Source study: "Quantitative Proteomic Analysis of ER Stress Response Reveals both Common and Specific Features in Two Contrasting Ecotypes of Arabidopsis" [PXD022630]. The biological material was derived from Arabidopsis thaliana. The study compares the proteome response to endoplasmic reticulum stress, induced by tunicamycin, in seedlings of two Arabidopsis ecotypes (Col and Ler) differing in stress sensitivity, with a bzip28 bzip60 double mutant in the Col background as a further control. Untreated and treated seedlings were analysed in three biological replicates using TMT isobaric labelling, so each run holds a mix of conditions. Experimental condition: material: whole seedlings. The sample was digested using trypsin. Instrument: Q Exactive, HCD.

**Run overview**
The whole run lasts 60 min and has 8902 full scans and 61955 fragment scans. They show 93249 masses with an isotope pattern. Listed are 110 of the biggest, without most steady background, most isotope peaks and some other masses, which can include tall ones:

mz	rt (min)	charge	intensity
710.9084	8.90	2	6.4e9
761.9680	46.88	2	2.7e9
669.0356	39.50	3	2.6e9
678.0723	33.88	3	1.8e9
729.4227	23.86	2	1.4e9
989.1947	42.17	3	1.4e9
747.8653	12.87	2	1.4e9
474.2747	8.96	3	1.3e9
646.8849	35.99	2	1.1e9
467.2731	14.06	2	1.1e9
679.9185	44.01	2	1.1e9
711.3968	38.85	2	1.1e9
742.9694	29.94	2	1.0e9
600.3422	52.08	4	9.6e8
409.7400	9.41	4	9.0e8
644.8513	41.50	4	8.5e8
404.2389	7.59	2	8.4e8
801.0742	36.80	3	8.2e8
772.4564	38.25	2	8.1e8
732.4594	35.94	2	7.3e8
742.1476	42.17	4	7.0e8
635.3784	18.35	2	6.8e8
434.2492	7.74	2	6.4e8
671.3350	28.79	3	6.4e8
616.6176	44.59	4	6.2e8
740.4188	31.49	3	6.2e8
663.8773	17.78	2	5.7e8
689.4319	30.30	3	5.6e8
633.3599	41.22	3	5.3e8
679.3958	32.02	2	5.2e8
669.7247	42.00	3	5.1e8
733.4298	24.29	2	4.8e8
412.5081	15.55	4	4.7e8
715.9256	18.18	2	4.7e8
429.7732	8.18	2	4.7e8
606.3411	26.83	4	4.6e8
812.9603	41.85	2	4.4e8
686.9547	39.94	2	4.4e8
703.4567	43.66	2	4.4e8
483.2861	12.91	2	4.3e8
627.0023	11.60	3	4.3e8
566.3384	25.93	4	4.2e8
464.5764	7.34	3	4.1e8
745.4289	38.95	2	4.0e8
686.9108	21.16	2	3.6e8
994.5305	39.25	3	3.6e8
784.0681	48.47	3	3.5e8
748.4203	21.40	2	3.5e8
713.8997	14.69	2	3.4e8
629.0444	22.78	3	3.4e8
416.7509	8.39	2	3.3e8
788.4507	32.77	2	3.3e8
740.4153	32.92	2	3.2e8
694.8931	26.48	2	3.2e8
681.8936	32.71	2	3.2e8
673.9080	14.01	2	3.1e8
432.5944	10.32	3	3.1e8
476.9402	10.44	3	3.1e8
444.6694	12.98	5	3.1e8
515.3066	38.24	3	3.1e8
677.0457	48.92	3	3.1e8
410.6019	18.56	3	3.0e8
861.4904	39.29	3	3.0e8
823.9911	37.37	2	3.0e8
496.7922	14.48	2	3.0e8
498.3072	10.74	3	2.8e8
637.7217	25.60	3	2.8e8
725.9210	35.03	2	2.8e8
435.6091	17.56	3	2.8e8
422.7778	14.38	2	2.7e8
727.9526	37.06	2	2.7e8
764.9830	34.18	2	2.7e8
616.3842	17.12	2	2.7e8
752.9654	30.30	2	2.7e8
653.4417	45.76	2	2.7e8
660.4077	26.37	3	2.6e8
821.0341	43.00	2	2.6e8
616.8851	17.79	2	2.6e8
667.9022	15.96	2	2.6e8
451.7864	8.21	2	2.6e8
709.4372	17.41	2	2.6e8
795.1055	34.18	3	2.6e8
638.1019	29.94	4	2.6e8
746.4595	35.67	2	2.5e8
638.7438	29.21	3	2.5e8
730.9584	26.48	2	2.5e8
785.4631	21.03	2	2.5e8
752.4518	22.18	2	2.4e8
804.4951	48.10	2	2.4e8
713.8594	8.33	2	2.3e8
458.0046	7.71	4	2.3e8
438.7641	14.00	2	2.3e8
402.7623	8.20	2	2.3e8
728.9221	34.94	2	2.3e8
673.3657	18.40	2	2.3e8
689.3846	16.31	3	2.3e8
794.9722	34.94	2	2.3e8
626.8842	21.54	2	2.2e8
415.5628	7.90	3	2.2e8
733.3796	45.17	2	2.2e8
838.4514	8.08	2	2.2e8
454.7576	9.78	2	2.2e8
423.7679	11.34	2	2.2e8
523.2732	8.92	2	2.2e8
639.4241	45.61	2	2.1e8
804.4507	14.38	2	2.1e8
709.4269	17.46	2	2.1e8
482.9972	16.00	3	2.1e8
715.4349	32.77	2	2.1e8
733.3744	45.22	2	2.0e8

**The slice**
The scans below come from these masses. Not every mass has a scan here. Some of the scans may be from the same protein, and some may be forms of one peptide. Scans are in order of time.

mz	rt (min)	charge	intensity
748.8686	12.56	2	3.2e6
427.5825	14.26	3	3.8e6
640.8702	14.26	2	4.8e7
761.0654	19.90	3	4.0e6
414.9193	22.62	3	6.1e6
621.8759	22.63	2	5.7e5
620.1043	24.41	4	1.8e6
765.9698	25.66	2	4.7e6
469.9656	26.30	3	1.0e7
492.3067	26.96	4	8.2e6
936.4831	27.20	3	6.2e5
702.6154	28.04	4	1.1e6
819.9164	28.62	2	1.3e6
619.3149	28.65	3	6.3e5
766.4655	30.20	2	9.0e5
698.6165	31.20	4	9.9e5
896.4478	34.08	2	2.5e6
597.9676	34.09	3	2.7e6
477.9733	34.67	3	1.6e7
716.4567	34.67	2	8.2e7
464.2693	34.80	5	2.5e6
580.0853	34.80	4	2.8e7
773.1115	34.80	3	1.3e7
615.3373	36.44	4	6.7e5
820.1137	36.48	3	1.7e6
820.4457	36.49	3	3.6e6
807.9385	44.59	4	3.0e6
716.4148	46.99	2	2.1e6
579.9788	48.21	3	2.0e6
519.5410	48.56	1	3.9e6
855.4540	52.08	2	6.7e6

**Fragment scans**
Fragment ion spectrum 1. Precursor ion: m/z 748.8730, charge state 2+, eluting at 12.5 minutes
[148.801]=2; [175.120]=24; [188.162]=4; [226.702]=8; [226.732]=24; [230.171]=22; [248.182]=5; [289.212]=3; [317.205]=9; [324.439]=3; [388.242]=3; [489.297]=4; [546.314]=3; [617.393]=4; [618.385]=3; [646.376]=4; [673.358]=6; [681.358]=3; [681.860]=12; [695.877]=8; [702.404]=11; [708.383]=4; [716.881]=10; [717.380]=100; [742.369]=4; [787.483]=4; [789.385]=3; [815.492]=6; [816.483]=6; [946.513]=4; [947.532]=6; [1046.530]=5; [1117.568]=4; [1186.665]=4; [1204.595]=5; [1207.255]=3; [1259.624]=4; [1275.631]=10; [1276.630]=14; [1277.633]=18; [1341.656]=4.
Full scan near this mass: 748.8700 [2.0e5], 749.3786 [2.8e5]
Peak annotations:
- 175.12: y1
- 230.17: cleaved tag
- 702.40: b6
- 716.88: precursor-64^2
- 317.21: b1
- 815.49: b7
- 816.48: b7+i
- 946.51: b8
- 787.48: a7
- 489.30: b3
- 289.21: a1
- 546.31: b4
- 388.24: b2
ID: [TMT6plex]-SATGVGIMM[Oxidation]NDR
Estimated confidence: 0.75
Competing matches: [TMT6plex]-SATGVGIM[Oxidation]MNDR (0.15)
Source protein: Alcohol dehydrogenase class-3 (ADH2, Q96533)

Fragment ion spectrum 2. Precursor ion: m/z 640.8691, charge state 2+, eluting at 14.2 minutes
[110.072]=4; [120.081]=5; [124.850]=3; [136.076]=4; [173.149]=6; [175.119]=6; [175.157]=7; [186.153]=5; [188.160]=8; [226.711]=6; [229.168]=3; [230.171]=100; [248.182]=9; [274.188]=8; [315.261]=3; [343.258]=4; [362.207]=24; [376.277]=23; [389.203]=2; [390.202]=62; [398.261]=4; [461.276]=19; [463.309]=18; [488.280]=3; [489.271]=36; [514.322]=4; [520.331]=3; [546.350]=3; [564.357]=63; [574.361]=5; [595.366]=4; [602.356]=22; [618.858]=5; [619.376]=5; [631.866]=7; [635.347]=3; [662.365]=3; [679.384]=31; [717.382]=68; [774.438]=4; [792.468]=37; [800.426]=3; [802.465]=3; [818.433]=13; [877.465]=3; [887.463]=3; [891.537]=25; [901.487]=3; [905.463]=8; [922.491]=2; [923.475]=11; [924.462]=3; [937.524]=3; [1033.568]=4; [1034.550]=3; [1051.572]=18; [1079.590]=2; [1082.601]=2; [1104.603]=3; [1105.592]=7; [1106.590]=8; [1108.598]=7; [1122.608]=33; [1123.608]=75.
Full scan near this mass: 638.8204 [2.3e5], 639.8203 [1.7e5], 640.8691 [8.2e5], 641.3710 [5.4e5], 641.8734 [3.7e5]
Peak annotations:
- 230.17: cleaved tag
- 717.38: b4
- 564.36: y3
- 390.20: b1
- 792.47: y5
- 489.27: b2
- 679.38: y4
- 891.54: y6
- 362.21: a1
- 376.28: y1
- 602.36: b3
- 461.28: a2
- 463.31: y2
- 818.43: b5
- 905.46: b6
- 631.87: precursor-18^2
- 574.36: a3
- 877.47: a6
- 800.43: b5-18
- 546.35: y3-18
ID: [TMT6plex]-C[Carbamidomethyl]VLDTSK[TMT6plex]
Estimated confidence: 0.90
Source protein: Alcohol dehydrogenase class-3 (ADH2, Q96533)

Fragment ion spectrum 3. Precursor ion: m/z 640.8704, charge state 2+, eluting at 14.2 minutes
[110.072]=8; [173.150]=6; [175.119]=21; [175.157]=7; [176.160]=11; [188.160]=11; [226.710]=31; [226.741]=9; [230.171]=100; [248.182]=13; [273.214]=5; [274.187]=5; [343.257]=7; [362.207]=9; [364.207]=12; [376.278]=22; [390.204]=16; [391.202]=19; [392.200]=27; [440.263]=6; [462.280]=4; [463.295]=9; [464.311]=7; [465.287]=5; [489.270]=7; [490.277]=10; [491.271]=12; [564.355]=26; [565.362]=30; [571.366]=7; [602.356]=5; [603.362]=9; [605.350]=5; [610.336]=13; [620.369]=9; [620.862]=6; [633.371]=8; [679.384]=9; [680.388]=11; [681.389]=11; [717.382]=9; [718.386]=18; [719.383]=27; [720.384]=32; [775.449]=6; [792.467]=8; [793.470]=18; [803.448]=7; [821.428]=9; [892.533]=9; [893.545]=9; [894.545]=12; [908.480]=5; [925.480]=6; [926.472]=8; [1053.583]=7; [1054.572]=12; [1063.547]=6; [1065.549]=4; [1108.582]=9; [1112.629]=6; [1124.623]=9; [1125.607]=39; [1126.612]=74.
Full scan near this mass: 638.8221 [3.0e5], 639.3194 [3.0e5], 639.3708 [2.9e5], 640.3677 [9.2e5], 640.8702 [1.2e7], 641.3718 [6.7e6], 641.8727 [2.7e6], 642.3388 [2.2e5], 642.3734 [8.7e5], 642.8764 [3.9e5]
The same precursor as scan 2 and at about the same time. The peaks in common include scan 2's b1, b2, b3, b4, y1, y3, y4 and y5.
Peak annotations:
- 230.17: cleaved tag
- 564.36: y3
- 376.28: y1
- 390.20: b1
- 679.38: y4
- 362.21: a1
- 717.38: b4
- 792.47: y5
- 489.27: b2
- 775.45: y5-17
- 602.36: b3
ID: [TMT6plex]-C[Carbamidomethyl]VLDTSK[TMT6plex]
Estimated confidence: 0.90
Source protein: Alcohol dehydrogenase class-3 (ADH2, Q96533)

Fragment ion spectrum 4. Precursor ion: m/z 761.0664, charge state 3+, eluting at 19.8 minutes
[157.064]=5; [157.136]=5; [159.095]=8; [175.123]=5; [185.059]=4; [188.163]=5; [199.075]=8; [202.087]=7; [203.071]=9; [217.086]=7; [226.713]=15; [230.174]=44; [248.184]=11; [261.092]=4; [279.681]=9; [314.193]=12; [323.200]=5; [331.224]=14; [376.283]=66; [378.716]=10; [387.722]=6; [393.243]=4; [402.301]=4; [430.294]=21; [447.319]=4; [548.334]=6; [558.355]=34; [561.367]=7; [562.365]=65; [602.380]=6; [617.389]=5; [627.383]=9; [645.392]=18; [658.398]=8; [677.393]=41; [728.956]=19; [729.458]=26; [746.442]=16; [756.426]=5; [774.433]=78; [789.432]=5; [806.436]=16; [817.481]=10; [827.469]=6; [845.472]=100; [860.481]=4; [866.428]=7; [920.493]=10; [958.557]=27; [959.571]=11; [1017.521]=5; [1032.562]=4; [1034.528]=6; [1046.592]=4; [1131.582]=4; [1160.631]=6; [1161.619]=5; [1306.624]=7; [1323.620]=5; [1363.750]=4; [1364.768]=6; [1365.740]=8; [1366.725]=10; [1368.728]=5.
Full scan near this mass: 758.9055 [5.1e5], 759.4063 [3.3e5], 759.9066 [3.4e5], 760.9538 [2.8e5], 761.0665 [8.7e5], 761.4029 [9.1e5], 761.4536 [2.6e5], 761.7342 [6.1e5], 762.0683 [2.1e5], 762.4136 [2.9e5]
Peak annotations:
- 845.47: b6
- 774.43: b5
- 376.28: y1
- 562.37: y2
- 230.17: cleaved tag
- 677.39: y3
- 558.36: b3
- 958.56: b7
- 430.29: b2
- 645.39: b4
- 746.44: a5
- 806.44: y4
- 331.22: b1
- 959.57: b7+i
- 817.48: a6
- 920.49: y5
- 627.38: b4-18
- 203.07: internal SD
- 159.10: imm(W)
- 199.08: internal SE-18
- 202.09: internal SN
- 217.09: internal SE
- 1160.63: b9
- 1034.53: y6
- 827.47: b6-18
- 1161.62: b9+i
- 756.43: b5-18
- 617.39: a4
- 1323.62: y9
- 402.30: a2
- 185.06: internal SD-18
ID: [TMT6plex]-TVQSEAISDSNNEDWK[TMT6plex]
Estimated confidence: 0.99
Source protein: DEAD-box ATP-dependent RNA helicase 6 (RH6, Q94BV4)

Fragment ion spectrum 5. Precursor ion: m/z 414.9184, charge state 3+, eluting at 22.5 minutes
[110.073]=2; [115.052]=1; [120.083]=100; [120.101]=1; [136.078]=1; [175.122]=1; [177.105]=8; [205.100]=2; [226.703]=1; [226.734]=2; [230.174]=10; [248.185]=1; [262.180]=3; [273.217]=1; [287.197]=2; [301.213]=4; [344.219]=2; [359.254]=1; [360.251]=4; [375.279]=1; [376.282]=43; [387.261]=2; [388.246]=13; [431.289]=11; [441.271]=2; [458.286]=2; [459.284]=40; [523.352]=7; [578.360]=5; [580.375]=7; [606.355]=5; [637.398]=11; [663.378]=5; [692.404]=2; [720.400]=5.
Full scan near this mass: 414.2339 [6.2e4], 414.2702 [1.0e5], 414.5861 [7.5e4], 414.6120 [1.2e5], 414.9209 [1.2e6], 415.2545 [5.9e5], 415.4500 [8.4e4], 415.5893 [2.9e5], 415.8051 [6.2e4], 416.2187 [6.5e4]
Peak annotations:
- 120.08: imm(F)
- 376.28: y1
- 459.28: b3
- 388.25: b2
- 637.40: y4
- 431.29: a3
- 230.17: cleaved tag
- 177.11: internal FG-28
- 523.35: y2
- 580.38: y3
- 720.40: b6
- 606.36: b4
- 663.38: b5
- 578.36: a4
- 360.25: a2
- 262.18: y2^2
- 287.20: b1
- 692.40: a6
- 205.10: internal FG
- 441.27: b3-18
- 359.25: y1-17
- 115.05: internal GG
ID: [TMT6plex]-GTAFGGFK[TMT6plex]
Estimated confidence: 0.99
Source protein: Alcohol dehydrogenase class-3 (ADH2, Q96533)

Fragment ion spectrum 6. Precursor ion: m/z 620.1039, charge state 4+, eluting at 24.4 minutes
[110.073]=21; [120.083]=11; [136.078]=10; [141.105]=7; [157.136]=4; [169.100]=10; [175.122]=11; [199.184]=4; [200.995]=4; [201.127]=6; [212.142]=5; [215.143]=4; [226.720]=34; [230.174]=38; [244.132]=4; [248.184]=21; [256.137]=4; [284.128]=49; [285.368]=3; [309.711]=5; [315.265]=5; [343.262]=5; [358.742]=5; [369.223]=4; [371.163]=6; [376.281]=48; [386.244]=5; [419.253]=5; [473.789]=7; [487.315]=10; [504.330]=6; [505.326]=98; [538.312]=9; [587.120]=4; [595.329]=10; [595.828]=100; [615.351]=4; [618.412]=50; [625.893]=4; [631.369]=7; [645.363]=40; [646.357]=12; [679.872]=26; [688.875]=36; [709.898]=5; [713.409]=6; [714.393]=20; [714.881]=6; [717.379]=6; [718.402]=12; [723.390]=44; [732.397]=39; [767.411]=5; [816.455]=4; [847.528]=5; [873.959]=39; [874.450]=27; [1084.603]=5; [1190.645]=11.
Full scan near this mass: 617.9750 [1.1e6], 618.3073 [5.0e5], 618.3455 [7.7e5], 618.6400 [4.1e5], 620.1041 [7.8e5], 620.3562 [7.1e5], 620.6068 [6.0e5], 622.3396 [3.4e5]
Peak annotations:
- 595.83: b6^2
- 505.33: y2
- 618.41: y3
- 284.13: internal PAD
- 376.28: y1
- 723.39: b9-18^2
- 645.36: b7^2
- 873.96: b12^2
- 732.40: b9^2
- 230.17: cleaved tag
- 688.88: b8^2
- 874.45: b12^2+i
- 679.87: b8-18^2
- 1190.65: b6
- 169.10: internal PA
- 487.32: y2-18
- 538.31: b5^2
- 473.79: b4^2
- 141.11: internal PA-28
- 371.16: internal SPAD
- 309.71: y3^2
- 358.74: b2^2
- 816.46: b11^2
- 256.14: internal SPA
ID: [TMT6plex]-K[TMT6plex]ETEEDVSSPADIIEK[TMT6plex]
Estimated confidence: 0.99
Source protein: Neurofilament protein-like protein (At3g05900, F4J9K9)

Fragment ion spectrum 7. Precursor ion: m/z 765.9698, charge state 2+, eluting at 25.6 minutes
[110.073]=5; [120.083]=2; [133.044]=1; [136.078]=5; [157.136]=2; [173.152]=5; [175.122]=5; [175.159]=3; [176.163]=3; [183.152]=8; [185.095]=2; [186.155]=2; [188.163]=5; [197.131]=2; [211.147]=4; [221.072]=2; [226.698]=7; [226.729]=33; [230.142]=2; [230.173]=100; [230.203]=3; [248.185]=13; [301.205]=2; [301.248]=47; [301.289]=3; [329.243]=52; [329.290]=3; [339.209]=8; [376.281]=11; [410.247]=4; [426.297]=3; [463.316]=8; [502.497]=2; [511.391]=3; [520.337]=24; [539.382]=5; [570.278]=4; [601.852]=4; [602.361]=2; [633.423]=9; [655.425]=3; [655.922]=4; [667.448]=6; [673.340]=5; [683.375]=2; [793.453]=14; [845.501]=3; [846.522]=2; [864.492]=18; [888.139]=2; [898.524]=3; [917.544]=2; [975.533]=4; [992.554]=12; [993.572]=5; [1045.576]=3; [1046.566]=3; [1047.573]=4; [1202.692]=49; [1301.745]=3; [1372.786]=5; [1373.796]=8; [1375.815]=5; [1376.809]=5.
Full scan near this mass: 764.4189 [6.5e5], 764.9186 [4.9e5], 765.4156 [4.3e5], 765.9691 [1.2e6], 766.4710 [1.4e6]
Peak annotations:
- 230.17: cleaved tag
- 329.24: b1
- 1202.69: y9
- 301.25: a1
- 520.34: y3
- 864.49: y6
- 793.45: y5
- 992.55: y7
- 376.28: y1
- 633.42: y4
- 339.21: internal PIQ
- 463.32: y2
- 183.15: internal PI-28
- 667.45: b4
- 993.57: y7+i
- 539.38: b3
- 975.53: y7-17
- 410.25: internal PIQA
- 211.15: internal PI
- 601.85: y9^2
- 570.28: internal PIQAC[Carbamidomethyl]
- 898.52: b6
- 426.30: b2
- 511.39: a3
- 602.36: y9^2+i
- 133.04: imm(C(cam))
ID: [TMT6plex]-VPIQAC[Carbamidomethyl]IGSK[TMT6plex]
Estimated confidence: 0.99
Source protein: Translation factor GUF1 homolog, chloroplastic (At5g08650, Q9FNM5)

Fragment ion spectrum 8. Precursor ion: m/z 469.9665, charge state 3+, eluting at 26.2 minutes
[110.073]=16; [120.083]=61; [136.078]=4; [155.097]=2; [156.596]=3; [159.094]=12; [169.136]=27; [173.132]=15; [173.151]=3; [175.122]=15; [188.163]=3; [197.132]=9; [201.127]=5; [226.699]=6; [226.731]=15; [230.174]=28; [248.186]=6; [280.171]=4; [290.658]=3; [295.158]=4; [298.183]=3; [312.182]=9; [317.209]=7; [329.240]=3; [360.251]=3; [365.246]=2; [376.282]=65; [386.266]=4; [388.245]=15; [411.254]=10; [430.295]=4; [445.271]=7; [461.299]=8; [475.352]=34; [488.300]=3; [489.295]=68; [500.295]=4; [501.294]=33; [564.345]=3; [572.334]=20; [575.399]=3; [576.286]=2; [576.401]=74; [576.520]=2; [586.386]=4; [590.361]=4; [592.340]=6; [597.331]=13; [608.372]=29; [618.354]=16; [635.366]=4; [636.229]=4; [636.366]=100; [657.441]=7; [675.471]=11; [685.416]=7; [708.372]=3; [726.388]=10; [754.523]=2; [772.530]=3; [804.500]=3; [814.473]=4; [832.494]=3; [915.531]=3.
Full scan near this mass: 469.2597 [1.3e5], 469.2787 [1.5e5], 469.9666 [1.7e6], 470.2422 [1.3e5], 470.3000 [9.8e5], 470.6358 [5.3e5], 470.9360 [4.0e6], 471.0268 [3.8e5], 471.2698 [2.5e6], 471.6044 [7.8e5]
Peak annotations:
- 636.37: b4
- 576.40: y3
- 489.30: b3
- 376.28: y1
- 120.08: imm(F)
- 475.35: y2
- 608.37: a4
- 230.17: cleaved tag
- 169.14: internal PV-28
- 618.35: b4-18
- 388.25: b2
- 173.13: internal VT-28
- 675.47: y4
- 197.13: internal PV
- 461.30: a3
- 317.21: b1
- 201.13: internal VT
- 280.17: internal PVT-18
- 814.47: b6-18
- 832.49: b6
- 772.53: y5
- 360.25: a2
- 804.50: a6
- 298.18: internal PVT
- 915.53: b7-18
ID: [TMT6plex]-SATFPVTVK[TMT6plex]
Estimated confidence: 0.99
Source protein: DEAD-box ATP-dependent RNA helicase 6 (RH6, Q94BV4) (or a close relative)

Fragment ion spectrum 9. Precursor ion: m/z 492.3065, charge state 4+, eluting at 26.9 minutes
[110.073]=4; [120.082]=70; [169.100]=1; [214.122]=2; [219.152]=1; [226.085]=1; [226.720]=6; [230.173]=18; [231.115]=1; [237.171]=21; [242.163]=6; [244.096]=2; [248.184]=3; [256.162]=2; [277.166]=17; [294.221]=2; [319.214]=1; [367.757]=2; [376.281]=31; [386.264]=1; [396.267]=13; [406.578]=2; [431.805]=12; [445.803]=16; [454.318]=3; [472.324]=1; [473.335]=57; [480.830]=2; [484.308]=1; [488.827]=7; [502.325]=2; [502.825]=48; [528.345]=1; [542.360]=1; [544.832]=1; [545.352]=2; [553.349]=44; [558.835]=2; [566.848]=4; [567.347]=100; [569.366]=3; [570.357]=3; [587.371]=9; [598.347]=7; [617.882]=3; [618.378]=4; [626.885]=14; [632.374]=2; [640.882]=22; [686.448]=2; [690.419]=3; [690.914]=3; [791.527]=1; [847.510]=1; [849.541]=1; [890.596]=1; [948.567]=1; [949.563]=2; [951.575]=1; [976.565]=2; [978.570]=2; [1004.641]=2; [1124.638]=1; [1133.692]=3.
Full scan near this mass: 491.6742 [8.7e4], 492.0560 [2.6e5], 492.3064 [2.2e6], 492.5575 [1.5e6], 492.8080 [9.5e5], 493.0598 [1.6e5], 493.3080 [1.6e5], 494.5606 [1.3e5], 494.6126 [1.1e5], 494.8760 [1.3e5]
Peak annotations:
- 567.35: b6^2
- 120.08: imm(F)
- 473.34: y2
- 502.83: b5^2
- 376.28: y1
- 640.88: b7^2
- 237.17: y2^2
- 230.17: cleaved tag
- 445.80: b4^2
- 396.27: b3^2
- 570.36: y3-17
- 569.37: y3-18
- 690.91: b8^2+i
- 1133.69: b6
- 690.42: b8^2
- 214.12: internal VN
- 686.45: y4
- 632.37: b7-17^2
- 367.76: b2^2
- 294.22: b1^2
- 558.84: b6-17^2
- 1004.64: b5
- 244.10: internal NE
- 890.60: b4
- 226.09: internal NE-18
- 791.53: b3
ID: [TMT6plex]-K[TMT6plex]FGVNEFVNPK[TMT6plex]
Estimated confidence: 0.99
Source protein: Alcohol dehydrogenase class-3 (ADH2, Q96533)

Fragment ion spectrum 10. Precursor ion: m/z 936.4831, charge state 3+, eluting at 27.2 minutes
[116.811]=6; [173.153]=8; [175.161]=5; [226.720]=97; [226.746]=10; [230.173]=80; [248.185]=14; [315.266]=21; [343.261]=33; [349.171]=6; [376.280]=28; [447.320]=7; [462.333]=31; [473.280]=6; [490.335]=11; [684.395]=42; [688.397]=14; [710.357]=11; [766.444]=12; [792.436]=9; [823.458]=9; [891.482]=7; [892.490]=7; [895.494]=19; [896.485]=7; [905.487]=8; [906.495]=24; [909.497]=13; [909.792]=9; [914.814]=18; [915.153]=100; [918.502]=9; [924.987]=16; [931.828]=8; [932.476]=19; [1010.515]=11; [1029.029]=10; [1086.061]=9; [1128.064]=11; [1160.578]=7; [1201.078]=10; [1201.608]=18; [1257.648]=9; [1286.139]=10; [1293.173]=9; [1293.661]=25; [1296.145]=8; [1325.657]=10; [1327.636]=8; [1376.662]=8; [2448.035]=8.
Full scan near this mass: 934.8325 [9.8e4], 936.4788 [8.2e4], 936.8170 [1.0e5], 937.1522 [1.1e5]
Peak annotations:
- 915.15: precursor-64^3
- 230.17: cleaved tag
- 684.40: y8^2
- 343.26: b1
- 462.33: a2
- 376.28: y1
- 906.50: y12^2
- 315.27: a1
- 932.48: b6-64
- 895.49: y6
- 688.40: b4-64
- 766.44: y5
- 1010.52: y7
- 490.34: b2
- 1325.66: b9
- 1086.06: y15^2
- 792.44: y10^2
- 1376.66: b10-64
- 1160.58: b8-64
- 896.49: y6+i
ID: [TMT6plex]-LFM[Oxidation]DEDVETDK[TMT6plex]DEASTMK[TMT6plex]
Estimated confidence: 0.99
Source protein: Protein disulfide isomerase pTAC5, chloroplastic (PTAC5, A1A6M1)

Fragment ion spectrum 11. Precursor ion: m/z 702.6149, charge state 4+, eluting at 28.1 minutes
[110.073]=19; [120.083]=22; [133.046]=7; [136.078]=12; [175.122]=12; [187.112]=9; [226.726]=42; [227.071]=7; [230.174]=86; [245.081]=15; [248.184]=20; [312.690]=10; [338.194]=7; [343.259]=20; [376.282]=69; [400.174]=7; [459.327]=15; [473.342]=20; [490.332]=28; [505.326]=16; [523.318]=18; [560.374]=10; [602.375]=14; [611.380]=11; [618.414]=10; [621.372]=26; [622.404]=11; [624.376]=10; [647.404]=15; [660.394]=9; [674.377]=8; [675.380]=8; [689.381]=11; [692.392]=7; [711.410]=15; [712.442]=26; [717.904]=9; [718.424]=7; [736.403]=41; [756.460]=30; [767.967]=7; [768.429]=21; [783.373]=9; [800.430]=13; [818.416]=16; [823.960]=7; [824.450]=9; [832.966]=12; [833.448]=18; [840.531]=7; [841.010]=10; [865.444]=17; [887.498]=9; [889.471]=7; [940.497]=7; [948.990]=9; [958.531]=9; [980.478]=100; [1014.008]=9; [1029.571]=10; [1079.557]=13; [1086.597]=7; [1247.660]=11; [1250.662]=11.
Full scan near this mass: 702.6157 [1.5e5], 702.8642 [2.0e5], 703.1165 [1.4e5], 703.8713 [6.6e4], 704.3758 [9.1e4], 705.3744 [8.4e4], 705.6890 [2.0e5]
The same neutral mass as scan 10, in a different charge state. A modification may sit on another residue here, which would move the fragments between the two sites. Shared peaks include scan 10's b1, b2 and y1.
Peak annotations:
- 980.48: b6
- 230.17: cleaved tag
- 376.28: y1
- 736.40: b4
- 490.33: b2
- 621.37: b3
- 120.08: imm(F)
- 768.43: y10-64^2
- 343.26: b1
- 523.32: y2
- 865.44: b5
- 647.40: y4-64
- 459.33: y2-64
- 711.41: y4
- 800.43: y10^2
- 1079.56: b7
- 689.38: internal TDK[TMT6plex]D
- 312.69: y3^2
- 624.38: y3
- 560.37: y3-64
- 660.39: y8-64^2
- 948.99: b12^2
- 692.39: y8^2
ID: [TMT6plex]-LFMDEDVETDK[TMT6plex]DEASTM[Oxidation]K[TMT6plex]
Estimated confidence: 0.99
Source protein: Protein disulfide isomerase pTAC5, chloroplastic (PTAC5, A1A6M1)

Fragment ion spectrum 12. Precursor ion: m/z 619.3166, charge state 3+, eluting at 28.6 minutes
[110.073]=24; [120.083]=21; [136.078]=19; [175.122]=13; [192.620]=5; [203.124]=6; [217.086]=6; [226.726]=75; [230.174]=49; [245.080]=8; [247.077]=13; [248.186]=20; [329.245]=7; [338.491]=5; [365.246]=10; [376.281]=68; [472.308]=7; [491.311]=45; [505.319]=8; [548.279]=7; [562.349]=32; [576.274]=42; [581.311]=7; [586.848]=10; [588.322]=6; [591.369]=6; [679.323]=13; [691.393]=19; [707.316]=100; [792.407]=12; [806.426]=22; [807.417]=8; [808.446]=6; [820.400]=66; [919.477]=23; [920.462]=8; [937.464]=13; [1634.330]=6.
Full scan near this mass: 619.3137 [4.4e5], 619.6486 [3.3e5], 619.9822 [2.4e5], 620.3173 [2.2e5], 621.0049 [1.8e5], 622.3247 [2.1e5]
Peak annotations:
- 707.32: b4
- 376.28: y1
- 820.40: b5
- 230.17: cleaved tag
- 491.31: y2
- 576.27: b3
- 562.35: y3
- 919.48: b6
- 806.43: y5
- 691.39: y4
- 679.32: a4
- 247.08: internal MD
- 937.46: y6
- 792.41: a5
- 807.42: y5+i
- 245.08: internal DE
- 548.28: a3
- 217.09: internal DE-28
ID: [TMT6plex]-DC[Carbamidomethyl]AMLVMDEADK[TMT6plex]
Estimated confidence: 0.99
Source protein: DEAD-box ATP-dependent RNA helicase 6 (RH6, Q94BV4) (or a close relative)

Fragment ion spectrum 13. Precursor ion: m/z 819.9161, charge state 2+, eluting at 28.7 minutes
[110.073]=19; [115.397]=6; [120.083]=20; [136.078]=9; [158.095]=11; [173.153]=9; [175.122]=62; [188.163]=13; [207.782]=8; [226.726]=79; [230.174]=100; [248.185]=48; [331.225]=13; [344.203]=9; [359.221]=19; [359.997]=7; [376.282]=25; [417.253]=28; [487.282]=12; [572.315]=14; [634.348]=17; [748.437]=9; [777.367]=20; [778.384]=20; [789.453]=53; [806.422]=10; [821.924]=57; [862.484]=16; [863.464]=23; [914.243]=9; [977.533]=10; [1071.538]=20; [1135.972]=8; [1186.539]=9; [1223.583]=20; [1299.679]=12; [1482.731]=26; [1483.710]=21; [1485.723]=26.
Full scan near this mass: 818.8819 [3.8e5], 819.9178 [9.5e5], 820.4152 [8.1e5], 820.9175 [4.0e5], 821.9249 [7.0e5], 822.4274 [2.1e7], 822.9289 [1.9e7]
Peak annotations:
- 230.17: cleaved tag
- 175.12: y1
- 417.25: y3
- 120.08: imm(F)
- 777.37: y6
- 359.22: b1
- 634.35: b3
- 862.48: b5
- 331.23: a1
- 487.28: b2
- 158.10: y1-17
ID: [TMT6plex]-EQFLDNMDLER
Estimated confidence: 0.95
Source protein: Translation factor GUF1 homolog, chloroplastic (At5g08650, Q9FNM5)

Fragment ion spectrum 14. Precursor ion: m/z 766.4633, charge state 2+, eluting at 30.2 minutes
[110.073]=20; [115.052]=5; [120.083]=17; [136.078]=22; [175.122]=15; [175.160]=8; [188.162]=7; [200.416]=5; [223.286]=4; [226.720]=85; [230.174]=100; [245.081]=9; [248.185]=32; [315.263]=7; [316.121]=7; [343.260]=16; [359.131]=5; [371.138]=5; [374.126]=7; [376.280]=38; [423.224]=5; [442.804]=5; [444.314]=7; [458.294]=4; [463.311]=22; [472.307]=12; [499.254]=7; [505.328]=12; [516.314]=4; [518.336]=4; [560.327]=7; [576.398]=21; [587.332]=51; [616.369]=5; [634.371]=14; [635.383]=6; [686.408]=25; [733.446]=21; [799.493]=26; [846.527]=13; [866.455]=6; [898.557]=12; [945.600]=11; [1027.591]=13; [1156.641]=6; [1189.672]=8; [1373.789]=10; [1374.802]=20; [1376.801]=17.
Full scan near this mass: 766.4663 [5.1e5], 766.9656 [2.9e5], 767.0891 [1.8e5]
Peak annotations:
- 230.17: cleaved tag
- 587.33: b3
- 376.28: y1
- 799.49: b5
- 686.41: b4
- 733.45: y4
- 343.26: b1
- 634.37: y3
- 846.53: y5
- 1027.59: b7
- 898.56: b6
- 505.33: y2
- 472.31: b2
- 945.60: y6
- 1189.67: y8
- 444.31: a2
- 315.26: a1
- 1156.64: b8
- 635.38: y3+i
- 616.37: y3-18
ID: [TMT6plex]-LEDVIVEEK[TMT6plex]
Estimated confidence: 0.99
Source protein: Neurofilament protein-like protein (At3g05900, F4J9K9)

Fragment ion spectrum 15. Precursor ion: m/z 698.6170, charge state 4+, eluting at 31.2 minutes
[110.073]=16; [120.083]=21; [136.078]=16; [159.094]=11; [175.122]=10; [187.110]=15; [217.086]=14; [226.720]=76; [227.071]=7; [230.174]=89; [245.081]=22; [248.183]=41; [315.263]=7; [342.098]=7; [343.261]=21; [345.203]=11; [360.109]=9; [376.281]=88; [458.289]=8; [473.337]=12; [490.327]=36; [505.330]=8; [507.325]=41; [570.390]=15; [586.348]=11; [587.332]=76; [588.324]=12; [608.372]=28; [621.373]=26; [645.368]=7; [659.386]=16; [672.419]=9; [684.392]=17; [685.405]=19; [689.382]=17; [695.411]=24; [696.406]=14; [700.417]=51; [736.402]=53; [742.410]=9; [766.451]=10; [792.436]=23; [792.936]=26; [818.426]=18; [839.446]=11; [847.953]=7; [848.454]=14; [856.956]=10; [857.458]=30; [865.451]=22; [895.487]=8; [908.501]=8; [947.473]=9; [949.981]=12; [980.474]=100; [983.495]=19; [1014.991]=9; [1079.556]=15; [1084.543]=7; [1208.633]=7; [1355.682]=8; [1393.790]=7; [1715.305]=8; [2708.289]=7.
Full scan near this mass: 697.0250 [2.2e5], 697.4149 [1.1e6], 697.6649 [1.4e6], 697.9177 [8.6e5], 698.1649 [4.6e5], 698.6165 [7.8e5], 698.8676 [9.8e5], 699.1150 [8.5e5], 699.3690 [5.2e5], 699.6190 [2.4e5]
Against scan 10, this peptide measures about 15.99 Da lighter. Shared peaks include that scan's b1, b2, y1, y5, y6, y8^2 and y10^2.
Peak annotations:
- 980.47: b6
- 230.17: cleaved tag
- 376.28: y1
- 736.40: b4
- 507.33: y2
- 490.33: b2
- 608.37: y3
- 621.37: b3
- 792.94: y10^2+i
- 695.41: y4
- 792.44: y10^2
- 245.08: internal DE
- 865.45: b5
- 120.08: imm(F)
- 343.26: b1
- 689.38: internal TDK[TMT6plex]D
- 684.39: y8^2
- 1079.56: b7
- 696.41: y4+i
- 848.45: y11-17^2
- 217.09: internal TD
- 588.32: internal DK[TMT6plex]D
- 856.96: y11^2
- 766.45: y5
- 360.11: internal DED
- 895.49: y6
- 847.95: y11-18^2
- 315.26: a1
- 227.07: internal DE-18
- 342.10: internal DED-18
ID: [TMT6plex]-LFMDEDVETDK[TMT6plex]DEASTMK[TMT6plex]
Estimated confidence: 0.99
Source protein: Protein disulfide isomerase pTAC5, chloroplastic (PTAC5, A1A6M1)

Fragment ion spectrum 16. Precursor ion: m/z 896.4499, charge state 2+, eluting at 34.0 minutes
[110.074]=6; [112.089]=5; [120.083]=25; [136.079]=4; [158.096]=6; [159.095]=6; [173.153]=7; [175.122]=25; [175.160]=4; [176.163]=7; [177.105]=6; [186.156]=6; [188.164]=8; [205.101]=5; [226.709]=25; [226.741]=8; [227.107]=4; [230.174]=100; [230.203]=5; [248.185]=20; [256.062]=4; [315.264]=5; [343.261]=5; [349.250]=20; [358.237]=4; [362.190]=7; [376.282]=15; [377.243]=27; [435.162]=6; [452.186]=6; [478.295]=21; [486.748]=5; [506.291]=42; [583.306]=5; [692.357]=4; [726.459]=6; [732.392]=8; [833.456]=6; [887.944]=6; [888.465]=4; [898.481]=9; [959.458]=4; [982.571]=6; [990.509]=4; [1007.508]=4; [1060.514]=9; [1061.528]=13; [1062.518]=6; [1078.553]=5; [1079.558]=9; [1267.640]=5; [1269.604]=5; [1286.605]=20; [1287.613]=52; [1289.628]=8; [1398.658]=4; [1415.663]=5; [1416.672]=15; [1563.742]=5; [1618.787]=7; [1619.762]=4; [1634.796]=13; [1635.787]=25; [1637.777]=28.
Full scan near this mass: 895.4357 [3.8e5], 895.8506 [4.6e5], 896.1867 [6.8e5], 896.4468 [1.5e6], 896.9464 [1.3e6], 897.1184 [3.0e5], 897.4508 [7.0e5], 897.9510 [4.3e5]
Peak annotations:
- 230.17: cleaved tag
- 506.29: b2
- 377.24: b1
- 120.08: imm(F)
- 175.12: y1
- 478.30: a2
- 1286.61: y12
- 349.25: a1
- 1060.51: y10
- 732.39: b4
- 362.19: y3-17
- 158.10: y1-17
- 833.46: b5
- 887.94: precursor-17^2
- 112.09: imm(R-17)
- 583.31: y5
- 1269.60: y12-17
- 1078.55: b8
- 1415.66: y13
- 1398.66: y13-17
- 959.46: y9
- 1007.51: b7
ID: [TMT6plex]-FEPETSSAMGFGFR
Estimated confidence: 0.99
Source protein: Translation factor GUF1 homolog, chloroplastic (At5g08650, Q9FNM5)

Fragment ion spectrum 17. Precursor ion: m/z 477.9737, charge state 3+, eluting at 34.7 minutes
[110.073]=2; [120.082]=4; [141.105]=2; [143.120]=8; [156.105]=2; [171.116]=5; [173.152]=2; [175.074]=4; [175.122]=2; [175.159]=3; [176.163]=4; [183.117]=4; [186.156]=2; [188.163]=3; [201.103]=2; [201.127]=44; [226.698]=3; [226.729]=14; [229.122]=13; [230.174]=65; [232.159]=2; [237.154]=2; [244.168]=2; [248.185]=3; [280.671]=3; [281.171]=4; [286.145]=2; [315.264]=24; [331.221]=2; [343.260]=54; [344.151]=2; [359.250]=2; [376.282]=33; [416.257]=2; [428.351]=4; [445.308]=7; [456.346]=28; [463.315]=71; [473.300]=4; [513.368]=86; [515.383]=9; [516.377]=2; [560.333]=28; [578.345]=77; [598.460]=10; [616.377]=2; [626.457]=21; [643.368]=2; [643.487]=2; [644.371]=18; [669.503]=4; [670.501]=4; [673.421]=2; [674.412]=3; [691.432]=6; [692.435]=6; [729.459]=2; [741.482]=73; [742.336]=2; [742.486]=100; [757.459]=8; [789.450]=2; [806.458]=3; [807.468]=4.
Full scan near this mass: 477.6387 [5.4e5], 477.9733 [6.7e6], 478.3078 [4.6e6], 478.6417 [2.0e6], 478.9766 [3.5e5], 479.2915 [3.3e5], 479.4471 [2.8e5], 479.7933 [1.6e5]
Peak annotations:
- 513.37: b3
- 578.35: y3
- 741.48: b5
- 463.32: y2
- 230.17: cleaved tag
- 343.26: b1
- 201.13: internal ID-28
- 376.28: y1
- 456.35: b2
- 560.33: y3-18
- 315.26: a1
- 626.46: b4
- 229.12: internal ID
- 598.46: a4
- 143.12: internal IG-28
- 445.31: y2-18
- 691.43: y4
- 171.12: internal IG
- 428.35: a2
- 280.67: y3-18^2
- 806.46: y5
- 286.15: internal GID
- 232.16: y2^2
- 344.15: internal DID
- 673.42: y4-18
ID: [TMT6plex]-IIGIDIDSK[TMT6plex]
Estimated confidence: 0.99
Source protein: Alcohol dehydrogenase class-3 (ADH2, Q96533)

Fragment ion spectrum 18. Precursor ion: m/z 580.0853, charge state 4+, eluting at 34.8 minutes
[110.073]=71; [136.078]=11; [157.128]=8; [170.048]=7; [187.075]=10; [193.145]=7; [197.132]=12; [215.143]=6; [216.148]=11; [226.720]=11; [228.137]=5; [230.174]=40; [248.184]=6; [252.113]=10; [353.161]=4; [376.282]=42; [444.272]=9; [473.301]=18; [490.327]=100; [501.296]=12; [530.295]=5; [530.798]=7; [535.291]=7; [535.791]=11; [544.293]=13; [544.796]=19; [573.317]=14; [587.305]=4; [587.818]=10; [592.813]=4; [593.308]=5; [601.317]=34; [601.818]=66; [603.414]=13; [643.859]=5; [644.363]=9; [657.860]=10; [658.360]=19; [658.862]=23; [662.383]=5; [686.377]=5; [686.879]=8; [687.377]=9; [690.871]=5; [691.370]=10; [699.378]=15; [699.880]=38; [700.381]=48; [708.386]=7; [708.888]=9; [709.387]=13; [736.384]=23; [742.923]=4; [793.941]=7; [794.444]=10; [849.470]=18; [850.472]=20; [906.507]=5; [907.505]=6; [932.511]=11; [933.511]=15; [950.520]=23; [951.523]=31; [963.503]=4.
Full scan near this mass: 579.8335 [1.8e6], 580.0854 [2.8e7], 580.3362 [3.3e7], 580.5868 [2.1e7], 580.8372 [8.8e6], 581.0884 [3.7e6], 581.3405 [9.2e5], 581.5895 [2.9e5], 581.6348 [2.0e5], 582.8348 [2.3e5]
Peak annotations:
- 490.33: y2
- 110.07: imm(H)
- 376.28: y1
- 230.17: cleaved tag
- 601.32: b8^2
- 950.52: b6
- 736.38: b4
- 473.30: y2-17
- 849.47: b5
- 699.38: b10-18^2
- 573.32: b3
- 709.39: b10^2+2i
- 544.29: b7^2
- 603.41: y3
- 197.13: internal IT-18
- 932.51: b6-18
- 136.08: imm(Y)
- 187.08: internal GE
- 252.11: internal HN
- 657.86: b9^2
- 444.27: b2
- 708.89: b10^2+i
- 535.29: b7-18^2
- 708.39: b10^2
- 215.14: internal IT
- 228.14: internal NL
- 353.16: internal THN
ID: [TMT6plex]-VDEYITHNLTLGEINK[TMT6plex]
Estimated confidence: 0.99
Source protein: Alcohol dehydrogenase class-3 (ADH2, Q96533)

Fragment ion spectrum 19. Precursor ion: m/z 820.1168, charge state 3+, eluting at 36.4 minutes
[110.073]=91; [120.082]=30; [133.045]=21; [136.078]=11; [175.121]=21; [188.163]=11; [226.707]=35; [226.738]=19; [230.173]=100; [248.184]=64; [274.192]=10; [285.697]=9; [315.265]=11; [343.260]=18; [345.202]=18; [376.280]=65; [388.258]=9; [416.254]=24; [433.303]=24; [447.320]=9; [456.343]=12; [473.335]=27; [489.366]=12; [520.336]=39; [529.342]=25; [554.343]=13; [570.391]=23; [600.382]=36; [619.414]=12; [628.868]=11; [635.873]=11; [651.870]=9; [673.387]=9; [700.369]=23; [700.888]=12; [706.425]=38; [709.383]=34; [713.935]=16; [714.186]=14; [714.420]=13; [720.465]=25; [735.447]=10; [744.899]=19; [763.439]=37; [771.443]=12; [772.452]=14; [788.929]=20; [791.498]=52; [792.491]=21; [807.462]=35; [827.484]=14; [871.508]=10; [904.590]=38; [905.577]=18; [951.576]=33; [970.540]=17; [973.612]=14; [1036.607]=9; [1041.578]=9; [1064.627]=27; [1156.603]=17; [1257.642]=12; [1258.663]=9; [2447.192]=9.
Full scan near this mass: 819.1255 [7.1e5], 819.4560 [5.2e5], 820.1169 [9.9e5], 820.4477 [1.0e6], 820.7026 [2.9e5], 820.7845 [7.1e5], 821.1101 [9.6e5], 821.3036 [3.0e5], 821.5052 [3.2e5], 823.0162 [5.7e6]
Peak annotations:
- 230.17: cleaved tag
- 110.07: imm(H)
- 376.28: y1
- 791.50: b5
- 520.34: y3
- 904.59: b6
- 706.43: y4
- 807.46: y5
- 709.38: b10^2
- 1064.63: b7
- 720.47: b4
- 433.30: y2
- 700.37: b10-18^2
- 792.49: b5+i
- 133.05: imm(C(cam))
- 744.90: b11^2
- 345.20: y4-17^2
- 343.26: b1
- 970.54: y6
- 1156.60: y8
- 1257.64: y9
- 619.41: b3
- 456.34: b2
- 315.27: a1
- 136.08: imm(Y)
- 1041.58: y7
- 1258.66: y9+i
- 651.87: b9^2
ID: [TMT6plex]-ILYTALC[Carbamidomethyl]HTDAYTWSGK[TMT6plex]
Estimated confidence: 0.99
Source protein: Alcohol dehydrogenase class-3 (ADH2, Q96533)

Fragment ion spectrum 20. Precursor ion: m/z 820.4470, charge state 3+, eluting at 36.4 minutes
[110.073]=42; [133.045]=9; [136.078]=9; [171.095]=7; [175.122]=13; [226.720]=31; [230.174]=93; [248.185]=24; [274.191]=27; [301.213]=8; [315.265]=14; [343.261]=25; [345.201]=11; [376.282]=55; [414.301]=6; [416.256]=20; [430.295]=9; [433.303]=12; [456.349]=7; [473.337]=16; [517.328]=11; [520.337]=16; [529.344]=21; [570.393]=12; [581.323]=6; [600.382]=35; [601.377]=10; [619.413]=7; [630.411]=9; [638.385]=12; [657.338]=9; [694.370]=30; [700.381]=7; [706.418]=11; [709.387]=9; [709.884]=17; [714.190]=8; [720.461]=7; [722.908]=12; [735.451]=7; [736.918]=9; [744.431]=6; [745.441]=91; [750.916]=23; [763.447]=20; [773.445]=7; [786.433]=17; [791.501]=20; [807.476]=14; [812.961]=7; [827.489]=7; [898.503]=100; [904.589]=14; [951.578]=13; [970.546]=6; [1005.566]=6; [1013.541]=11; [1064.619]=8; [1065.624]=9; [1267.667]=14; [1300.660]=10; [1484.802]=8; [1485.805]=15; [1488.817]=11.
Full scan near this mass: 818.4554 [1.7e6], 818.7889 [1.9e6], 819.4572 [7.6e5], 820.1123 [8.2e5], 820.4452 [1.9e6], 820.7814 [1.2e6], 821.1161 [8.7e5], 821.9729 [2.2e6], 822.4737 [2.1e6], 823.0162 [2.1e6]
Peak annotations:
- 230.17: cleaved tag
- 376.28: y1
- 110.07: imm(H)
- 343.26: b1
- 791.50: b5
- 709.88: b10^2+i
- 520.34: y3
- 315.27: a1
- 904.59: b6
- 807.48: y5
- 433.30: y2
- 706.42: y4
- 345.20: y4-17^2
- 1488.82: b11
- 1013.54: b15^2
- 709.39: b10^2
- 133.05: imm(C(cam))
- 136.08: imm(Y)
- 1065.62: b7+i
- 1064.62: b7
- 720.46: b4
- 456.35: b2
- 700.38: b10-18^2
- 619.41: b3
- 970.55: y6
ID: [TMT6plex]-ILYTALC[Carbamidomethyl]HTDAYTWSGK[TMT6plex] picked at isotope +1
Estimated confidence: 0.99
Source protein: Alcohol dehydrogenase class-3 (ADH2, Q96533)

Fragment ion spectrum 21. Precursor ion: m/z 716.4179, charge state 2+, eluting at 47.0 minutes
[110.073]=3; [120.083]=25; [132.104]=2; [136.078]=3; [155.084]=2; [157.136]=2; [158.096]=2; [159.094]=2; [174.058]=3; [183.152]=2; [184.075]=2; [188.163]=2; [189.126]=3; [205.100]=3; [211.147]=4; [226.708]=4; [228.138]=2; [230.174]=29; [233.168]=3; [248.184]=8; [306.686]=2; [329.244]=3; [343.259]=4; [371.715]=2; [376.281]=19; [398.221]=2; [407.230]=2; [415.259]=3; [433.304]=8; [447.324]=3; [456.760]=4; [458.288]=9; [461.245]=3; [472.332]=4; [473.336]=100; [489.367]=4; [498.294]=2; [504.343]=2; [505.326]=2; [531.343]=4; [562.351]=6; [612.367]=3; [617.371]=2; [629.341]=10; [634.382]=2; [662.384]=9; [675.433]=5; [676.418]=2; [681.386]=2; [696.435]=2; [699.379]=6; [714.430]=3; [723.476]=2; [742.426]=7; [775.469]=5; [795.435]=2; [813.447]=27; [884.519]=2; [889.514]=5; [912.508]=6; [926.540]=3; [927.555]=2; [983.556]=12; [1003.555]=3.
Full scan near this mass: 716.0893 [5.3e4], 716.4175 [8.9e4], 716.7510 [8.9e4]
Peak annotations:
- 230.17: cleaved tag
- 813.45: b6
- 120.08: imm(F)
- 983.56: b8
- 458.29: b2
- 912.51: b7
- 189.13: y2
- 612.37: b4
- 329.24: b1
- 884.52: a7
- 132.10: y1
- 795.44: b6-18
- 681.39: b5-18
ID: [TMT6plex]-VEPGSNVAIFGL
Estimated confidence: 0.99
Source protein: Alcohol dehydrogenase class-3 (ADH2, Q96533)

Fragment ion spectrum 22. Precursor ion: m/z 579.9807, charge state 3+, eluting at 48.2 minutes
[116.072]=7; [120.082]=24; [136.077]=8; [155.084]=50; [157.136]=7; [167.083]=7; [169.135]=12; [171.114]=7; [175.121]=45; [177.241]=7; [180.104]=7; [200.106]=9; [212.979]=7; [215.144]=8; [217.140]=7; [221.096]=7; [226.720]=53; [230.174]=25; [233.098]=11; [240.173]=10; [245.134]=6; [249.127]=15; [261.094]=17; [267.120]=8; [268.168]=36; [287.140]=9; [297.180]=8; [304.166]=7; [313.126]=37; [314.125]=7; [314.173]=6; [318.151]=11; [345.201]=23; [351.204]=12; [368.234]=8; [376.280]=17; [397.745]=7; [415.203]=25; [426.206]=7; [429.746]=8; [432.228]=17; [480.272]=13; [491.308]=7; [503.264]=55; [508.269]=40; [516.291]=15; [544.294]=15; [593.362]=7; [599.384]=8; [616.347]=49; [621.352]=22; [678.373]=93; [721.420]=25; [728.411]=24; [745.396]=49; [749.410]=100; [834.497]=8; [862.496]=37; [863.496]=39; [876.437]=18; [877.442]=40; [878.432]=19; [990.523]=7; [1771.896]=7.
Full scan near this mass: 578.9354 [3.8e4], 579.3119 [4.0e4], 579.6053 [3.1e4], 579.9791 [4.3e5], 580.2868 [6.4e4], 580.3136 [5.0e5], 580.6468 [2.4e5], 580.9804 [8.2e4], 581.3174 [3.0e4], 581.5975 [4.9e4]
Peak annotations:
- 749.41: b5
- 678.37: b4
- 503.26: y4
- 745.40: y6
- 616.35: y5
- 175.12: y1
- 508.27: b2
- 863.50: b6+i
- 862.50: b6
- 721.42: a5
- 230.17: cleaved tag
- 415.20: y3-17
- 345.20: b1
- 621.35: b3
- 876.44: y7
- 432.23: y3
- 261.09: internal ME
- 480.27: a2
- 233.10: internal ME-28
- 200.11: internal AQ
- 287.14: y2-17
- 136.08: imm(Y)
- 834.50: a6
- 304.17: y2
- 593.36: a3
- 171.11: internal IG
- 217.14: internal LM-28
- 314.17: internal ELA
- 245.13: internal LM
ID: [TMT6plex]-DYIGALMELAQER
Estimated confidence: 0.99
Source protein: Translation factor GUF1 homolog, chloroplastic (At5g08650, Q9FNM5)

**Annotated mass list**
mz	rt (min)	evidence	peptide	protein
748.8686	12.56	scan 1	[TMT6plex]-SATGVGIMM[Oxidation]NDR (site uncertain)	ADH2
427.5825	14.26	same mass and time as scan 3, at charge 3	[TMT6plex]-C[Carbamidomethyl]VLDTSK[TMT6plex]	ADH2
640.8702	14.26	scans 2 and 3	[TMT6plex]-C[Carbamidomethyl]VLDTSK[TMT6plex]	ADH2
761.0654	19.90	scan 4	[TMT6plex]-TVQSEAISDSNNEDWK[TMT6plex]	RH6
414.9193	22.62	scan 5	[TMT6plex]-GTAFGGFK[TMT6plex]	ADH2
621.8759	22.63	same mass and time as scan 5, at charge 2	[TMT6plex]-GTAFGGFK[TMT6plex]	ADH2
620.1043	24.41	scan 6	[TMT6plex]-K[TMT6plex]ETEEDVSSPADIIEK[TMT6plex]	Neurofilament protein-like protein (F4J9K9)
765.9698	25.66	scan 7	[TMT6plex]-VPIQAC[Carbamidomethyl]IGSK[TMT6plex]	At5g08650
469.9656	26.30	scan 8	[TMT6plex]-SATFPVTVK[TMT6plex]	RH6 (or a close relative)
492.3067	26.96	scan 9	[TMT6plex]-K[TMT6plex]FGVNEFVNPK[TMT6plex]	ADH2
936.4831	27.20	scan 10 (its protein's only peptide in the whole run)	[TMT6plex]-LFM[Oxidation]DEDVETDK[TMT6plex]DEASTMK[TMT6plex]	PTAC5 (rests on one peptide)
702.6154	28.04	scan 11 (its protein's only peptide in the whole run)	[TMT6plex]-LFMDEDVETDK[TMT6plex]DEASTM[Oxidation]K[TMT6plex]	PTAC5 (rests on one peptide)
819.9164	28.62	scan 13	[TMT6plex]-EQFLDNMDLER	At5g08650
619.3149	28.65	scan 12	[TMT6plex]-DC[Carbamidomethyl]AMLVMDEADK[TMT6plex]	RH6 (or a close relative)
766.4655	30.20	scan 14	[TMT6plex]-LEDVIVEEK[TMT6plex]	Neurofilament protein-like protein (F4J9K9)
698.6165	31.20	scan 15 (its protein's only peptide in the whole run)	[TMT6plex]-LFMDEDVETDK[TMT6plex]DEASTMK[TMT6plex]	PTAC5 (rests on one peptide)
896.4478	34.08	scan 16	[TMT6plex]-FEPETSSAMGFGFR	At5g08650
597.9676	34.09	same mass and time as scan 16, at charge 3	[TMT6plex]-FEPETSSAMGFGFR	At5g08650
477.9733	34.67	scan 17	[TMT6plex]-IIGIDIDSK[TMT6plex]	ADH2
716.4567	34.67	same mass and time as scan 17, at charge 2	[TMT6plex]-IIGIDIDSK[TMT6plex]	ADH2
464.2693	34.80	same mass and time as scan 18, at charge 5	[TMT6plex]-VDEYITHNLTLGEINK[TMT6plex]	ADH2
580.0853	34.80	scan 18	[TMT6plex]-VDEYITHNLTLGEINK[TMT6plex]	ADH2
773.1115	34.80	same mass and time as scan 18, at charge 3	[TMT6plex]-VDEYITHNLTLGEINK[TMT6plex]	ADH2
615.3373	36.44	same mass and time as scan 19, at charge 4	[TMT6plex]-ILYTALC[Carbamidomethyl]HTDAYTWSGK[TMT6plex]	ADH2
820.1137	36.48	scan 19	[TMT6plex]-ILYTALC[Carbamidomethyl]HTDAYTWSGK[TMT6plex]	ADH2
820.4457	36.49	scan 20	[TMT6plex]-ILYTALC[Carbamidomethyl]HTDAYTWSGK[TMT6plex] picked at isotope +1	ADH2
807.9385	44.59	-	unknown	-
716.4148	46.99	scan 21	[TMT6plex]-VEPGSNVAIFGL	ADH2
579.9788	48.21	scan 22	[TMT6plex]-DYIGALMELAQER	At5g08650
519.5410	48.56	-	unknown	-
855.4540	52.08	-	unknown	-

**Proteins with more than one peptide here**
- Scans 1, 2, 3, 5, 9, 17, 18, 19, 20 and 21: 8 peptides of Alcohol dehydrogenase class-3 (ADH2, Q96533). These scans cover residues 41-57, 118-129, 192-203, 222-230, 237-247, 319-326, 345-360 and 373-379 of its 379 residues.
- Scans 4, 8 and 12: 3 peptides of DEAD-box ATP-dependent RNA helicase 6 (RH6, Q94BV4). These scans cover residues 116-131, 296-307 and 334-342 of its 528 residues. 2 of the peptides could also come from a close relative.
- Scans 6 and 14: 2 peptides of Neurofilament protein-like protein (At3g05900, F4J9K9). These scans cover residues 288-296 and 448-463 of its 673 residues.
- Scans 7, 13, 16 and 22: 4 peptides of Translation factor GUF1 homolog, chloroplastic (At5g08650, Q9FNM5). These scans cover residues 120-130, 407-420, 494-506 and 608-617 of its 681 residues.